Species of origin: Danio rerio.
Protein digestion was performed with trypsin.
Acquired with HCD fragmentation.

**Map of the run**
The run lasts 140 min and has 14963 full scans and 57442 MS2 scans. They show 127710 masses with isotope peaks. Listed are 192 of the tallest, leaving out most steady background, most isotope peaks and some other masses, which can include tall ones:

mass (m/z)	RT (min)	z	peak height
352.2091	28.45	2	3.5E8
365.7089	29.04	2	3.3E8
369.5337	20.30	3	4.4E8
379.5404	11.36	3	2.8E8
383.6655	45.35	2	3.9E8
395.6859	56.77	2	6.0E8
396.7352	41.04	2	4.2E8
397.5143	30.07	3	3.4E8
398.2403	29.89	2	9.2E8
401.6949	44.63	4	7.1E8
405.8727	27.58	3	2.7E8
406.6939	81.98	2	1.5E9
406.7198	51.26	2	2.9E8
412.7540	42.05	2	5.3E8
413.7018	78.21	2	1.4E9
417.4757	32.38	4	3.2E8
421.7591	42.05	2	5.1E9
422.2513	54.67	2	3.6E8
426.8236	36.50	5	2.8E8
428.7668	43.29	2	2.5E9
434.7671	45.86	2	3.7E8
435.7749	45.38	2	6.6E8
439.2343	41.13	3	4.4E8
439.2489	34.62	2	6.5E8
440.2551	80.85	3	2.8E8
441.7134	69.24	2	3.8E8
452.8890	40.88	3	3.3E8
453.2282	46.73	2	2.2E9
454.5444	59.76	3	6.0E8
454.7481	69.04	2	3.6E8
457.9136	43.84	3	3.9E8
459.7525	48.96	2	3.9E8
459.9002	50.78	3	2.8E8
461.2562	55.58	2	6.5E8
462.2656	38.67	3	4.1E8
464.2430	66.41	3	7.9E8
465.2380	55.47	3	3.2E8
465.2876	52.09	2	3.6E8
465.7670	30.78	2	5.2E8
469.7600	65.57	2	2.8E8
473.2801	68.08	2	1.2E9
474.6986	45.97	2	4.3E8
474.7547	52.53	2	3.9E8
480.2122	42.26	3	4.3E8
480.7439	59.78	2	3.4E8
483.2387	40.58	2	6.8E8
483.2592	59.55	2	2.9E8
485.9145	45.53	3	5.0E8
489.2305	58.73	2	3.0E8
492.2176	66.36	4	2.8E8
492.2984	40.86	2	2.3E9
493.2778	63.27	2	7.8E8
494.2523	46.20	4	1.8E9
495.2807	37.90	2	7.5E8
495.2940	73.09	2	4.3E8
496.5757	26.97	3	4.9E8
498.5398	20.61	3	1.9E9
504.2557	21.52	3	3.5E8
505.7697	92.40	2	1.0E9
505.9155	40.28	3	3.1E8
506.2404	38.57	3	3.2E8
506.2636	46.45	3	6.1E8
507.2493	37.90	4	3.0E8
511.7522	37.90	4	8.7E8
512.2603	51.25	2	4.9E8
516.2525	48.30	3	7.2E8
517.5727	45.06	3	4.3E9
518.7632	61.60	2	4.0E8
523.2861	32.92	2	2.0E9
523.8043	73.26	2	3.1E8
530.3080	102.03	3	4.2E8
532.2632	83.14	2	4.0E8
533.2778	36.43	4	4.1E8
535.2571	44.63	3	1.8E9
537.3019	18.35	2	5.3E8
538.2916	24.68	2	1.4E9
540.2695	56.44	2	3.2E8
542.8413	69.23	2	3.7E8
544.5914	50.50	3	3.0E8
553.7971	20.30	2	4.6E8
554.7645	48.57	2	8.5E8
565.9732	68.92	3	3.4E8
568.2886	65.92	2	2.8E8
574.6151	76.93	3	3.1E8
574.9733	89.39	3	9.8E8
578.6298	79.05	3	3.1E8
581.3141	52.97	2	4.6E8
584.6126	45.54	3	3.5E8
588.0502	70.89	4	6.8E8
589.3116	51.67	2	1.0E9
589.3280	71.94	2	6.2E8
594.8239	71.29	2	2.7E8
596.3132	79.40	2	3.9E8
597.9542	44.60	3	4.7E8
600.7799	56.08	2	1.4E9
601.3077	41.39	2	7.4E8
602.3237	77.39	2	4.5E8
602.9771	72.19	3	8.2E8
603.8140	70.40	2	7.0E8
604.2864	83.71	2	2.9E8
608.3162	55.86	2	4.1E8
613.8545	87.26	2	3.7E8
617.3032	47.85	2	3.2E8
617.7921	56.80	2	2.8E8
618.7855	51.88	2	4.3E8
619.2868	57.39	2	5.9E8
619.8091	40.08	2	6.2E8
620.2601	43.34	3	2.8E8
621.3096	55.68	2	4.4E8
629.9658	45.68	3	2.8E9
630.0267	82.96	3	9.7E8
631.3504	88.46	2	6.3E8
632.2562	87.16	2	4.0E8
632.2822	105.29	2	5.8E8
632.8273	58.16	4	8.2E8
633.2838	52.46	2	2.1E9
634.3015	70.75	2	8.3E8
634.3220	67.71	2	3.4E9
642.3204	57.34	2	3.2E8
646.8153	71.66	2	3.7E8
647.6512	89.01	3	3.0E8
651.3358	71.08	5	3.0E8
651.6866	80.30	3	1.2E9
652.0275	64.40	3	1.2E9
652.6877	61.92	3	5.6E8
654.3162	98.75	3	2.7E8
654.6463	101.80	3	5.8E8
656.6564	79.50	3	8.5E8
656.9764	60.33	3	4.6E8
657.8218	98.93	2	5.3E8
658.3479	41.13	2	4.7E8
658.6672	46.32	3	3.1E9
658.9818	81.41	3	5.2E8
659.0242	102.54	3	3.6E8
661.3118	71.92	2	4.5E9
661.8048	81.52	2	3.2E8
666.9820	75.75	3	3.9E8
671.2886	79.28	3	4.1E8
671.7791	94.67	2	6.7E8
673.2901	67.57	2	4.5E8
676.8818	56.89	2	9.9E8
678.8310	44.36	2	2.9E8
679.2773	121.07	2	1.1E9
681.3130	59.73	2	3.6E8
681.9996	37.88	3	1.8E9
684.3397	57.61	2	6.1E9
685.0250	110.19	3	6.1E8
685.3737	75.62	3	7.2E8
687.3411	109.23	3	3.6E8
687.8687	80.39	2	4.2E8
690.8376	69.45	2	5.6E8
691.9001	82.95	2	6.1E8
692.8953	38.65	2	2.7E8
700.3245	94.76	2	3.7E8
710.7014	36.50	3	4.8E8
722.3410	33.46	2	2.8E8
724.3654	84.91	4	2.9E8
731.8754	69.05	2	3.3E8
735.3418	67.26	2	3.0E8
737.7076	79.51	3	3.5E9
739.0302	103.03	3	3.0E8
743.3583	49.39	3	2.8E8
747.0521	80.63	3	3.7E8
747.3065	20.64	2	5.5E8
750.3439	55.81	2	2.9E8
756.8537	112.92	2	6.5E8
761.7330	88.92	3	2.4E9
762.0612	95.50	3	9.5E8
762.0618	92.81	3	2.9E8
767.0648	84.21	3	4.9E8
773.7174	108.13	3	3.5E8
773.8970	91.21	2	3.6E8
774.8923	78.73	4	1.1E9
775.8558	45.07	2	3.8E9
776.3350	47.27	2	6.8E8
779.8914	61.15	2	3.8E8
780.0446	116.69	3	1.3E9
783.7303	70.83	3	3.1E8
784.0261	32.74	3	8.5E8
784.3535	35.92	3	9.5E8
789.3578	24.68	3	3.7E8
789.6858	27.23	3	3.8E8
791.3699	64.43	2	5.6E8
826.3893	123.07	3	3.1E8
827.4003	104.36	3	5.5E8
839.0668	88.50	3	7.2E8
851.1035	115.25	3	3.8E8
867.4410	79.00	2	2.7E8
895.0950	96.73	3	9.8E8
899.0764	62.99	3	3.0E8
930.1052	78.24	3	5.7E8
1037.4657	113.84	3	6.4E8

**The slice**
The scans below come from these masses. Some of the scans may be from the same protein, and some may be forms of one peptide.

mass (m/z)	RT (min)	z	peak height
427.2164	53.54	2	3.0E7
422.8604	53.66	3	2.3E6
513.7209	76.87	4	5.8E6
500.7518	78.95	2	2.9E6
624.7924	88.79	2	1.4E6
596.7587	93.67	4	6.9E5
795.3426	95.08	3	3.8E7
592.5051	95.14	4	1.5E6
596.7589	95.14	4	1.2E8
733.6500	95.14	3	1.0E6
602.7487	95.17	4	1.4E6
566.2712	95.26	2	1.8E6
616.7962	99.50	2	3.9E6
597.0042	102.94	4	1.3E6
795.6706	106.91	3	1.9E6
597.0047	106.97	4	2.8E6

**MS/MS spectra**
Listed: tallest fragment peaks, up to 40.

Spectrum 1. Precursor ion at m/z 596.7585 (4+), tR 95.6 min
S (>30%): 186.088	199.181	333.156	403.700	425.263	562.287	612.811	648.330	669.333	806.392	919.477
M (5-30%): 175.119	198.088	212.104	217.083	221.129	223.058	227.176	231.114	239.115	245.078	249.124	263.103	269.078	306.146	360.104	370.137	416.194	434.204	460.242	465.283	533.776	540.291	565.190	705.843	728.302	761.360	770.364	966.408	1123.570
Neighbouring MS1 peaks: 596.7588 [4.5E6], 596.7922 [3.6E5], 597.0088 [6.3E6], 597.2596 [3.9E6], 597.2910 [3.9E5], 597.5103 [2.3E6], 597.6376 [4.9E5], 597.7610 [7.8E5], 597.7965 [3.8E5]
Candidate peptides: {"NAFTC[+45.9877]FDEDATGFIHEDHLR": 0.90}
Source protein: Uncharacterized protein isoform X1 (myl9a, A0AC58IJP4)
Identified fragments:
ion	m/z
y(1)	175.119
b(2)	186.088
internal DE-CO	217.083
internal FT-CO	221.129
internal FT-H2O	231.114
internal DE	245.078
internal FT	249.124
internal FD	263.103
internal TGF	306.146
b(3)	333.156
internal DED	360.104
y(6)++	403.700
b(4)-H2O	416.194
y(3)	425.263
b(4)	434.204
y(7)++	460.242
y(8)++	533.776
y(4)	540.291
y(9)++	562.287
b(5)-H2O	565.190
y(10)++	612.811
y(11)++	648.330
y(5)	669.333
y(12)++	705.843
y(13)-H2O++	761.360
y(13)++	770.364
y(6)	806.392
y(7)	919.477
y(9)	1123.570

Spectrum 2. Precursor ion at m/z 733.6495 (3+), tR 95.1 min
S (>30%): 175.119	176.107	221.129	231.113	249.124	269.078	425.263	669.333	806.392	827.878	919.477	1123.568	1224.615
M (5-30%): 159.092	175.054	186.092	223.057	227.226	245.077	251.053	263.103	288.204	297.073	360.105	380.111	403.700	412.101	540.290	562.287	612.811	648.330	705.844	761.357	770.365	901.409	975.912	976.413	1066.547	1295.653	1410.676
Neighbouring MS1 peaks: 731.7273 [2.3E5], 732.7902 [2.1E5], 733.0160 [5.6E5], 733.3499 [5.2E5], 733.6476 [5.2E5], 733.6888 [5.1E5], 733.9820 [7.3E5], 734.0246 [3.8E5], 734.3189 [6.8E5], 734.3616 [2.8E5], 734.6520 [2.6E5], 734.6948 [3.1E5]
Against scan 1, the neutral mass is about 185.08 Da lighter. The two peak together, so the shorter may have broken off the longer in the ion source. Recurring here: that scan's y(6)++, y(7), y(9), y(9)++, y(10)++, y(11)++, y(12)++ and y(13)++. Moved by the same mass: scan 1's b(4) to 249.124 (b(2) here).
Candidate peptides: {"FTC[+45.9877]FDEDATGFIHEDHLR": 0.90}
Source protein: Uncharacterized protein isoform X1 (myl9a, A0AC58IJP4)
Identified fragments:
ion	m/z
y(1)	175.119
a(2)	221.129
internal TC[+45.9877]-CO	223.057
b(2)-H2O	231.113
internal DE	245.077
b(2)	249.124
internal TC[+45.9877]	251.053
internal FD	263.103
internal C[+45.9877]F-CO	269.078
y(2)	288.204
internal C[+45.9877]F	297.073
internal DED	360.105
b(3)-H2O	380.111
y(6)++	403.700
internal C[+45.9877]FD	412.101
y(3)	425.263
y(4)	540.290
y(9)++	562.287
y(10)++	612.811
y(11)++	648.330
y(5)	669.333
y(12)++	705.844
y(13)-H2O++	761.357
y(13)++	770.365
y(6)	806.392
y(14)++	827.878
y(15)++	901.409
y(7)	919.477
y(16)++	975.912
y(16)++ isotope	976.413
y(8)	1066.547
y(9)	1123.568
y(10)	1224.615
y(11)	1295.653
y(12)	1410.676

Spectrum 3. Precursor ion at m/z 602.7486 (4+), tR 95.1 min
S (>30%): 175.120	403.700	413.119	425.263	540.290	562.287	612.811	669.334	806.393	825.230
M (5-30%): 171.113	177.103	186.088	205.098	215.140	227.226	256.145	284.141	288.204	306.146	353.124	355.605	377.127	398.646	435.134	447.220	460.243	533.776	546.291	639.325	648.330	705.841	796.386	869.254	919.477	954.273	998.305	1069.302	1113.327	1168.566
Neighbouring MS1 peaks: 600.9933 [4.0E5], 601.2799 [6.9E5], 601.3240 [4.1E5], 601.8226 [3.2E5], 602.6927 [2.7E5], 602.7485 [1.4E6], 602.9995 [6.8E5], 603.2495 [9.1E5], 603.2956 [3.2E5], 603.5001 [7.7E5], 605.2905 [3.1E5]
Candidate peptides: {"NAFTC[Methylthio]FDEDATGFIHEDHLR and an aluminium ion in place of three protons (+23.958 Da), position not fixed by the fragments": 0.40}
Source protein: Uncharacterized protein isoform X1 (myl9a, A0AC58IJP4), if the peptide is right
Identified fragments:
ion	m/z
y(1)	175.120
internal GF-CO	177.103
b(2)	186.088
internal GF	205.098
y(2)	288.204
internal TGF	306.146
y(6)++	403.700
y(3)	425.263
y(7)++	460.243
y(8)++	533.776
y(4)	540.290
y(9)++	562.287
y(10)++	612.811
y(11)-H2O++	639.325
y(11)++	648.330
y(5)	669.334
y(12)++	705.841
y(6)	806.393
b(7)	869.254
y(7)	919.477
b(8)	998.305
b(9)	1113.327

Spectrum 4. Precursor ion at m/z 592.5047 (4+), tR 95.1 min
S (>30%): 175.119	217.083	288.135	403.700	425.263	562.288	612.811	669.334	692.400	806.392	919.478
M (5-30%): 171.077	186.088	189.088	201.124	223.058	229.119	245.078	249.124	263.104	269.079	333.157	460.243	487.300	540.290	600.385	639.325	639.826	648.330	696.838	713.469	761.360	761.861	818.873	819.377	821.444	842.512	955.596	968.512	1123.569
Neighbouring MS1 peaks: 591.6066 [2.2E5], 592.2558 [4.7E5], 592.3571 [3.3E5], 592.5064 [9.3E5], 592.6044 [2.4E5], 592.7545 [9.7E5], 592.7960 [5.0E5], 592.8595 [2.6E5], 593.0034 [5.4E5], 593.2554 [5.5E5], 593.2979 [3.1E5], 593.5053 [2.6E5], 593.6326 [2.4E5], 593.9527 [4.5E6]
Candidate peptides: no reliable match

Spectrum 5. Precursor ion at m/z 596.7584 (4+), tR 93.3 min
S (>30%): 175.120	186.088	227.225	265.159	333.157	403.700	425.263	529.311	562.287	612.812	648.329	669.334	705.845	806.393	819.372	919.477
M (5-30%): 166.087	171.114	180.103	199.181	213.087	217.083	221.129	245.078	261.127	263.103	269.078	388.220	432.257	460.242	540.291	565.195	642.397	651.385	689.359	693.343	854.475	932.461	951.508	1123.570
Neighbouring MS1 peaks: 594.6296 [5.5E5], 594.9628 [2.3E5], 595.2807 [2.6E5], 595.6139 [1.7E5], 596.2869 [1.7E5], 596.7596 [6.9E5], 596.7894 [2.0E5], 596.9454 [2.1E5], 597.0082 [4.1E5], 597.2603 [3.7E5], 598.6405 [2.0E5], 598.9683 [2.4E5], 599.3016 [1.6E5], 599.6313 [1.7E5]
The same precursor as scan 1, but 2 min earlier. The peaks in common include scan 1's y(6)++, y(7), y(7)++, y(9), y(9)++, y(10)++, y(11)++ and y(12)++.
Candidate peptides: {"NAFTC[+45.9877]FDEDATGFIHEDHLR": 0.90}
Source protein: Uncharacterized protein isoform X1 (myl9a, A0AC58IJP4)
Identified fragments:
ion	m/z
y(1)	175.120
b(2)	186.088
internal DE-CO	217.083
internal DE	245.078
internal FD	263.103
b(3)	333.157
y(6)++	403.700
y(3)	425.263
y(7)++	460.242
y(4)	540.291
y(9)++	562.287
b(5)-H2O	565.195
y(10)++	612.812
y(11)++	648.329
y(5)	669.334
y(12)++	705.845
y(6)	806.393
y(14)-NH3++	819.372
y(7)	919.477
y(9)	1123.570

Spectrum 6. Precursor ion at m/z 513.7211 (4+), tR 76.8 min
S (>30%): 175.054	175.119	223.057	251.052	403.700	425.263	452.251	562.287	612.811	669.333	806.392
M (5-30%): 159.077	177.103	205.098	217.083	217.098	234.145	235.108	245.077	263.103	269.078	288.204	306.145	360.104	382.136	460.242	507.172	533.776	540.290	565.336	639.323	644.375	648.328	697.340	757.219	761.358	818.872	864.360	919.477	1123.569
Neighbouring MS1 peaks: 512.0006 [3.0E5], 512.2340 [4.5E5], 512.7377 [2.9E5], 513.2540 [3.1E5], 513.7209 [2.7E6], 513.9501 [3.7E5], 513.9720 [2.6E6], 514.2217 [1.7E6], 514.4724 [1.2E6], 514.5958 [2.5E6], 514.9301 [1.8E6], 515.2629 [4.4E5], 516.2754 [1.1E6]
Relative to scan 2, the neutral mass is about 147.07 Da lighter. Shared peaks include scan 2's y(5), y(6), y(6)++, y(7), y(9), y(9)++, y(10)++ and y(11)++.
Candidate peptides: {"TC[+45.9877]FDEDATGFIHEDHLR": 0.90}
Source protein: Uncharacterized protein isoform X1 (myl9a, A0AC58IJP4)
Identified fragments:
ion	m/z
internal TG	159.077
y(1)	175.119
internal GF-CO	177.103
internal GF	205.098
internal DE-CO	217.083
a(2)	223.057
internal FD-CO	235.108
internal DE	245.077
b(2)	251.052
internal FD	263.103
y(2)	288.204
internal TGF	306.145
internal DED	360.104
internal HED	382.136
y(6)++	403.700
y(3)	425.263
y(7)++	460.242
internal FDED	507.172
y(8)++	533.776
y(4)	540.290
y(9)++	562.287
y(10)++	612.811
y(11)-H2O++	639.323
y(11)++	648.328
y(5)	669.333
b(6)	757.219
y(13)-H2O++	761.358
y(6)	806.392
y(14)-H2O++	818.872
y(7)	919.477
y(9)	1123.569

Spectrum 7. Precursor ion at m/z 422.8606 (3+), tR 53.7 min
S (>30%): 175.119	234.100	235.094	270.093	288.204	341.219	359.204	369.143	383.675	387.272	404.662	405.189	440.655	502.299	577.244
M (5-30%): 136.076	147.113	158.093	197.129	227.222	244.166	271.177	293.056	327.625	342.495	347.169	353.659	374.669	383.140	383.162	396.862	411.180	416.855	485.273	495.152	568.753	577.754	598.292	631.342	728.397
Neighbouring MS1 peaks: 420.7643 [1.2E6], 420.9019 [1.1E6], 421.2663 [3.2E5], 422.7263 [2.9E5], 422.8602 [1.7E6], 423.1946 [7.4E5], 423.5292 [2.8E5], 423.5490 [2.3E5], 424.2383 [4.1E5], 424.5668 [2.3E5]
Candidate peptides: {"LNGTDPEDVIR + a calcium ion in place of two protons (+37.947 Da) (site open)": 0.90}
Source protein: Uncharacterized protein isoform X1 (myl9a, A0AC58IJP4)
Identified fragments:
ion	m/z
y(1)-NH3	158.093
y(1)	175.119
y(2)-NH3	271.177
y(2)	288.204
y(3)	387.272
parent-H2O+++	416.855
y(4)-NH3	485.273
y(4)	502.299
y(10)++	577.244
y(5)	631.342
y(6)	728.397

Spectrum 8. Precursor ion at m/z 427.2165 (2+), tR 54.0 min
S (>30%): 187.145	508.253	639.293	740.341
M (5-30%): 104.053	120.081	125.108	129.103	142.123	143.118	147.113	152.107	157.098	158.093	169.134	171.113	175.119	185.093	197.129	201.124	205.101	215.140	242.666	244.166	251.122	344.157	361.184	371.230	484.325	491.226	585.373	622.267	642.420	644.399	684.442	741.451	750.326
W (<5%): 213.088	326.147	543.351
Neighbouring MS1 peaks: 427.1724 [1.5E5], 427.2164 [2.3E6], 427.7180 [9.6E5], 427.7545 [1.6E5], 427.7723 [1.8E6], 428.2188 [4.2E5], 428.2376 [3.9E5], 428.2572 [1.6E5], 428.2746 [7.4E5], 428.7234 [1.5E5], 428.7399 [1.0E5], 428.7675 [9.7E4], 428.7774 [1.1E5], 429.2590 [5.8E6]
Candidate peptides: {"LTMFGER": 0.99}
Source protein: Uncharacterized protein isoform X1 (myl9a, A0AC58IJP4)
Identified fragments:
ion	m/z
imm(M)	104.053
imm(F)	120.081
y(1)-NH3	158.093
y(1)	175.119
a(2)	187.145
b(2)-H2O	197.129
b(2)	215.140
y(3)-NH3	344.157
y(3)	361.184
y(4)-NH3	491.226
y(4)	508.253
y(5)-NH3	622.267
y(5)	639.293
y(6)	740.341

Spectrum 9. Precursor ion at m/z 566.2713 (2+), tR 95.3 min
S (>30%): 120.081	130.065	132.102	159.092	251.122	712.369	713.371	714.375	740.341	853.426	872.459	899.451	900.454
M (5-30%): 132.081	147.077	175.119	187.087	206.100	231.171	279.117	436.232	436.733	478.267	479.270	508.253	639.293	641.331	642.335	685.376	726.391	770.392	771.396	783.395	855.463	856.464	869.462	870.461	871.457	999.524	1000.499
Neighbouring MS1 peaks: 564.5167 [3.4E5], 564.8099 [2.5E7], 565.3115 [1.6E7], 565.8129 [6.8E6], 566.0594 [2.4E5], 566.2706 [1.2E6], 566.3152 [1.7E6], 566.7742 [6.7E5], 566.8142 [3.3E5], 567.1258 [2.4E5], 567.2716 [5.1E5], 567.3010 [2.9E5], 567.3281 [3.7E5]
Against scan 8, this peptide measures about 278.11 Da heavier. Shared peaks include that scan's y(1), y(4), y(5) and y(6).
Candidate peptides: {"MFLTMFGER": 0.99}
Source protein: Uncharacterized protein isoform X1 (myl9a, A0AC58IJP4)
Identified fragments:
ion	m/z
imm(F)	120.081
y(1)	175.119
a(2)	251.122
b(2)	279.117
y(4)	508.253
y(5)	639.293
y(6)	740.341
y(7)	853.426
y(8)	1000.499

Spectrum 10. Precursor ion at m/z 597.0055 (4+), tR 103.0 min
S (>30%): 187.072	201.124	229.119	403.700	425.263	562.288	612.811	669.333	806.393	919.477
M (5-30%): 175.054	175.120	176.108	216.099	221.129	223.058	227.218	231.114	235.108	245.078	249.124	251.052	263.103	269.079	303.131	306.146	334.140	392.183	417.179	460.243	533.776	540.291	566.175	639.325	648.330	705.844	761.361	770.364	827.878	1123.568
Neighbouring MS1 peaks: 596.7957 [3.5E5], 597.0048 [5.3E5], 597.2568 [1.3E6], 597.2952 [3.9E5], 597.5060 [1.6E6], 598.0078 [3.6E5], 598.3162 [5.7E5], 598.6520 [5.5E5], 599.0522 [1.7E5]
Relative to scan 1, the neutral mass is about 0.99 Da heavier. Shared peaks include scan 1's y(7)++, y(8)++, y(9), y(9)++, y(10)++, y(11)++, y(12)++ and y(13)++. Moved by the same mass: that scan's b(2) to 187.072, b(3) to 334.140.
Candidate peptides: {"N[+0.9840]AFTC[+45.9877]FDEDATGFIHEDHLR": 0.90}
Source protein: Uncharacterized protein isoform X1 (myl9a, A0AC58IJP4)
Identified fragments:
ion	m/z
y(1)	175.120
b(2)	187.072
internal FT-CO	221.129
internal TC[+45.9877]-CO	223.058
internal FT-H2O	231.114
internal FD-CO	235.108
internal DE	245.078
internal FT	249.124
internal TC[+45.9877]	251.052
internal FD	263.103
a(3)	306.146
b(3)	334.140
y(6)++	403.700
b(4)-H2O	417.179
y(3)	425.263
y(7)++	460.243
y(8)++	533.776
y(4)	540.291
y(9)++	562.288
b(5)-H2O	566.175
y(10)++	612.811
y(11)-H2O++	639.325
y(11)++	648.330
y(5)	669.333
y(12)++	705.844
y(13)-H2O++	761.361
y(13)++	770.364
y(6)	806.393
y(14)++	827.878
y(7)	919.477
y(9)	1123.568

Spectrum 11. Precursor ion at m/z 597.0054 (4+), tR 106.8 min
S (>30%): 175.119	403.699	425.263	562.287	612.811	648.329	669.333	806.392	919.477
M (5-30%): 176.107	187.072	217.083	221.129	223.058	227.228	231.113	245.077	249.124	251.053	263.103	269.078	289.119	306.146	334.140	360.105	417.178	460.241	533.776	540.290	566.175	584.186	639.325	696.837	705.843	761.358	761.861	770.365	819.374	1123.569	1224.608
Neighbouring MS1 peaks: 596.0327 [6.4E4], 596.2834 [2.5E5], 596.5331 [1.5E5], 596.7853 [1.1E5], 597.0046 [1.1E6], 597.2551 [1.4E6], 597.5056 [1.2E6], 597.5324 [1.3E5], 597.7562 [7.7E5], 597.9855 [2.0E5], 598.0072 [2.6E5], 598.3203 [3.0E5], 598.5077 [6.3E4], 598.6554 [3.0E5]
The same precursor as scan 10, but 4 min later. The peaks in common include scan 10's y(7)++, y(8)++, y(9), y(9)++, y(10)++, y(11)++, y(12)++ and y(13)++.
Candidate peptides: {"N[+0.9840]AFTC[+45.9877]FDEDATGFIHEDHLR": 0.90}
Source protein: Uncharacterized protein isoform X1 (myl9a, A0AC58IJP4)
Identified fragments:
ion	m/z
y(1)	175.119
b(2)	187.072
internal DE-CO	217.083
internal FT-CO	221.129
internal TC[+45.9877]-CO	223.058
internal FT-H2O	231.113
internal DE	245.077
internal FT	249.124
internal TC[+45.9877]	251.053
internal FD	263.103
a(3)	306.146
b(3)	334.140
internal DED	360.105
y(6)++	403.699
b(4)-H2O	417.178
y(3)	425.263
y(7)++	460.241
y(8)++	533.776
y(4)	540.290
y(9)++	562.287
b(5)-H2O	566.175
b(5)	584.186
y(10)++	612.811
y(11)-H2O++	639.325
y(11)++	648.329
y(5)	669.333
y(12)-H2O++	696.837
y(12)++	705.843
y(13)-H2O++	761.358
y(13)-H2O++ isotope	761.861
y(13)++	770.365
y(6)	806.392
y(7)	919.477
y(9)	1123.569
y(10)	1224.608

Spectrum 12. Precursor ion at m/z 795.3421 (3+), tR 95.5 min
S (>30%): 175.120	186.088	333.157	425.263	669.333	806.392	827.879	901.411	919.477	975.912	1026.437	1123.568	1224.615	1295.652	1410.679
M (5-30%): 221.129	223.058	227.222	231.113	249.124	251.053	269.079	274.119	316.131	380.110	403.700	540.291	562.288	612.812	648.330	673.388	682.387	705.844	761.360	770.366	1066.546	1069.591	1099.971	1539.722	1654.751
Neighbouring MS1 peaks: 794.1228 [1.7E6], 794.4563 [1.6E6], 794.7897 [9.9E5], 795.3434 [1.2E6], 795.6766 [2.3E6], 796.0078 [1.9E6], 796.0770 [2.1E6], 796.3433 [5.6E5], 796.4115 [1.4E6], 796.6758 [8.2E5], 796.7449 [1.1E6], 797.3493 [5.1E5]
Same neutral mass as scan 5, at another charge, but 2 min later. Shared peaks include that scan's y(6), y(6)++, y(7), y(9), y(9)++, y(10)++, y(11)++ and y(12)++.
Candidate peptides: {"NAFTC[+45.9877]FDEDATGFIHEDHLR": 0.90}
Source protein: Uncharacterized protein isoform X1 (myl9a, A0AC58IJP4)
Identified fragments:
ion	m/z
y(1)	175.120
b(2)	186.088
internal FT-CO	221.129
internal TC[+45.9877]-CO	223.058
internal FT-H2O	231.113
internal FT	249.124
internal TC[+45.9877]	251.053
b(3)-NH3	316.131
b(3)	333.157
y(6)++	403.700
y(3)	425.263
y(4)	540.291
y(9)++	562.288
y(10)++	612.812
y(11)++	648.330
y(5)	669.333
y(12)++	705.844
y(13)-H2O++	761.360
y(13)++	770.366
y(6)	806.392
y(14)++	827.879
y(15)++	901.411
y(7)	919.477
y(16)++	975.912
y(17)++	1026.437
y(8)	1066.546
y(18)++	1099.971
y(9)	1123.568
y(10)	1224.615
y(11)	1295.652
y(12)	1410.679
y(13)	1539.722
y(14)	1654.751

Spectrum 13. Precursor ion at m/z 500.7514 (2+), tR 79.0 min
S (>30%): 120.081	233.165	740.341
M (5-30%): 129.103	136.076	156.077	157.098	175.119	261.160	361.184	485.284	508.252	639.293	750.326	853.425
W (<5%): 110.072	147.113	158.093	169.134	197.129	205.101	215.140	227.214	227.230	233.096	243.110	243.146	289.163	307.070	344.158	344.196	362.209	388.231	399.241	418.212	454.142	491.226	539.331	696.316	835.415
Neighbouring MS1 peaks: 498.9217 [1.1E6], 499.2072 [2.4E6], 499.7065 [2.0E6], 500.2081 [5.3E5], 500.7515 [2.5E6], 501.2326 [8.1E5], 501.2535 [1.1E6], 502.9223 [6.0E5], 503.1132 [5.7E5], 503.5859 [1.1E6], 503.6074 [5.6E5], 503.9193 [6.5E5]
Relative to scan 9, this peptide measures about 131.04 Da lighter. Shared peaks include that scan's y(1), y(4), y(5), y(6) and y(7).
Candidate peptides: {"FLTMFGER": 0.99}
Source protein: Uncharacterized protein isoform X1 (myl9a, A0AC58IJP4)
Identified fragments:
ion	m/z
imm(F)	120.081
y(1)-NH3	158.093
y(1)	175.119
internal LT-H2O	197.129
internal TM-CO	205.101
internal LT	215.140
internal TM	233.096
a(2)	233.165
b(2)	261.160
y(3)-NH3	344.158
b(3)-H2O	344.196
y(3)	361.184
b(3)	362.209
y(7)-H2O++	418.212
y(4)-NH3	491.226
y(4)	508.252
y(5)	639.293
y(6)	740.341
y(7)-H2O	835.415
y(7)	853.425

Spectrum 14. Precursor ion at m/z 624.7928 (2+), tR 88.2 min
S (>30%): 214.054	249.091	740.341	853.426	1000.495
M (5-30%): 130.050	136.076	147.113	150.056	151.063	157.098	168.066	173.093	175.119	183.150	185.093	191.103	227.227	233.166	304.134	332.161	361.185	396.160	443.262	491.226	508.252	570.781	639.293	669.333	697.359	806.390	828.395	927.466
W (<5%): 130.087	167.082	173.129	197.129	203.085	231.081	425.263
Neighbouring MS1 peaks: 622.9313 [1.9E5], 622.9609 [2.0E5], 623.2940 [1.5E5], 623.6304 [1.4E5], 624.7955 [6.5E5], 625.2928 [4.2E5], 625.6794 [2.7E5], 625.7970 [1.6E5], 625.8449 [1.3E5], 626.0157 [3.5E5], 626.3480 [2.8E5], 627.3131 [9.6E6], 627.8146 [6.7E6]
Relative to scan 9, this peptide measures about 117.04 Da heavier. Recurring here: scan 9's y(1), y(4), y(5), y(6), y(7) and y(8). Shifted by that mass: that scan's b(2) to 396.160 (b(3) here).
Candidate peptides: {"TM[Oxidation]FLTMFGER": 0.99}
Source protein: Uncharacterized protein isoform X1 (myl9a, A0AC58IJP4)
Identified fragments:
ion	m/z
y(1)	175.119
b(2)-CH4SO	185.093
b(2)-H2O	231.081
b(2)	249.091
b(3)-CH4SO	332.161
y(3)	361.185
b(3)	396.160
y(4)	508.252
y(5)	639.293
y(6)	740.341
y(7)	853.426
y(8)	1000.495

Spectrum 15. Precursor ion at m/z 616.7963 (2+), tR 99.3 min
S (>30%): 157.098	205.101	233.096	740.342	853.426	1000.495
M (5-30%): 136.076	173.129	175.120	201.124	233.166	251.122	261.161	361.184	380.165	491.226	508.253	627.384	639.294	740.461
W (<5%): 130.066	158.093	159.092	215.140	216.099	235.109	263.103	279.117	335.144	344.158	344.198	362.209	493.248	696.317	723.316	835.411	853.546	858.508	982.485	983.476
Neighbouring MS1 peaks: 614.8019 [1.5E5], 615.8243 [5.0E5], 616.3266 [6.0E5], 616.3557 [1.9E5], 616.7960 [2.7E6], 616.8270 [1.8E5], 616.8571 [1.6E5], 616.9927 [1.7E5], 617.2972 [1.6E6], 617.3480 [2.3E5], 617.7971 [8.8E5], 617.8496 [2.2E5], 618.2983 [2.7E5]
Compared with scan 14, this peptide measures about 15.99 Da lighter. Recurring here: scan 14's y(1), y(3), y(4), y(5), y(6), y(7) and y(8). Shifted by that mass: scan 14's b(2) to 233.096, b(3) to 380.165.
Candidate peptides: {"TMFLTMFGER": 0.99}
Source protein: Uncharacterized protein isoform X1 (myl9a, A0AC58IJP4)
Identified fragments:
ion	m/z
y(1)-NH3	158.093
y(1)	175.120
a(2)	205.101
internal LT	215.140
b(2)	233.096
internal FL-CO	233.166
internal MF-CO	251.122
internal FL	261.161
internal MF	279.117
y(3)-NH3	344.158
internal FLT-H2O	344.198
y(3)	361.184
internal FLT	362.209
b(3)	380.165
y(4)-NH3	491.226
b(4)	493.248
y(4)	508.253
y(5)	639.294
y(6)-NH3	723.316
y(6)	740.342
y(7)-H2O	835.411
y(7)	853.426
y(8)-H2O	982.485
y(8)-NH3	983.476
y(8)	1000.495

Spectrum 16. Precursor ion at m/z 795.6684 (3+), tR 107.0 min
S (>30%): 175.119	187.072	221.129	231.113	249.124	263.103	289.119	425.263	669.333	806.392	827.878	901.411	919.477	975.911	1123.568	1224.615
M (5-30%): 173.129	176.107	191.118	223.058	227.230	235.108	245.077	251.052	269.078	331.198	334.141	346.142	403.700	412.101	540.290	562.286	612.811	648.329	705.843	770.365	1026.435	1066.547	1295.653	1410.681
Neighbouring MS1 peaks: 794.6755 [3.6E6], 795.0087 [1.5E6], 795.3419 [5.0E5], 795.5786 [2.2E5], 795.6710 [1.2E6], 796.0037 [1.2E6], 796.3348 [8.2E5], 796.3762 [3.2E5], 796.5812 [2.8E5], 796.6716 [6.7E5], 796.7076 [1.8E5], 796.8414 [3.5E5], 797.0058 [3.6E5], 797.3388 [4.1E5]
Same neutral mass as scan 11, in a different charge state and at about the same time. Shared peaks include scan 11's y(7), y(9), y(9)++, y(10), y(10)++, y(11)++, y(12)++ and y(13)++.
Candidate peptides: {"N[+0.9840]AFTC[+45.9877]FDEDATGFIHEDHLR": 0.90}
Source protein: Uncharacterized protein isoform X1 (myl9a, A0AC58IJP4)
Identified fragments:
ion	m/z
y(1)	175.119
b(2)	187.072
internal FT-CO	221.129
internal TC[+45.9877]-CO	223.058
internal FT-H2O	231.113
internal FD-CO	235.108
internal DE	245.077
internal FT	249.124
internal TC[+45.9877]	251.052
internal FD	263.103
b(3)	334.141
y(6)++	403.700
internal C[+45.9877]FD	412.101
y(3)	425.263
y(4)	540.290
y(9)++	562.286
y(10)++	612.811
y(11)++	648.329
y(5)	669.333
y(12)++	705.843
y(13)++	770.365
y(6)	806.392
y(14)++	827.878
y(15)++	901.411
y(7)	919.477
y(16)++	975.911
y(17)++	1026.435
y(8)	1066.547
y(9)	1123.568
y(10)	1224.615
y(11)	1295.653
y(12)	1410.681

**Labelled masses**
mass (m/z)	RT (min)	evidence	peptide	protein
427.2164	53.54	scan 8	LTMFGER	myl9a
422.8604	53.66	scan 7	LNGTDPEDVIR and a calcium ion in place of two protons (+37.947 Da), position not fixed by the fragments	myl9a
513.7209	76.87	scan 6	TC[+45.9877]FDEDATGFIHEDHLR	myl9a
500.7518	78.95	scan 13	FLTMFGER	myl9a
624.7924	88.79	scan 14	TM[Oxidation]FLTMFGER	myl9a
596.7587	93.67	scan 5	NAFTC[+45.9877]FDEDATGFIHEDHLR	myl9a
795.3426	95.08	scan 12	NAFTC[+45.9877]FDEDATGFIHEDHLR	myl9a
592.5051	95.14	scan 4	unassigned	-
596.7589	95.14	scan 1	NAFTC[+45.9877]FDEDATGFIHEDHLR	myl9a
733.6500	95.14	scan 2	FTC[+45.9877]FDEDATGFIHEDHLR	myl9a
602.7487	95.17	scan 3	NAFTC[Methylthio]FDEDATGFIHEDHLR plus an aluminium ion in place of three protons (+23.958 Da), site not determined (only a guess)	myl9a, if the peptide is right
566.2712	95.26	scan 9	MFLTMFGER	myl9a
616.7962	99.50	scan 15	TMFLTMFGER	myl9a
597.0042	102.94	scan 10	N[+0.9840]AFTC[+45.9877]FDEDATGFIHEDHLR	myl9a
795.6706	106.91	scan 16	N[+0.9840]AFTC[+45.9877]FDEDATGFIHEDHLR	myl9a
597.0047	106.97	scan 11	N[+0.9840]AFTC[+45.9877]FDEDATGFIHEDHLR	myl9a

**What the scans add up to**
- Scans 1, 2, 5, 6, 7, 8, 9, 10, 11, 12, 13, 14, 15 and 16: 8 peptides of Uncharacterized protein isoform X1 (myl9a, A0AC58IJP4). These scans cover residues 85-125 of its 174 residues. Scan 3 may belong here too.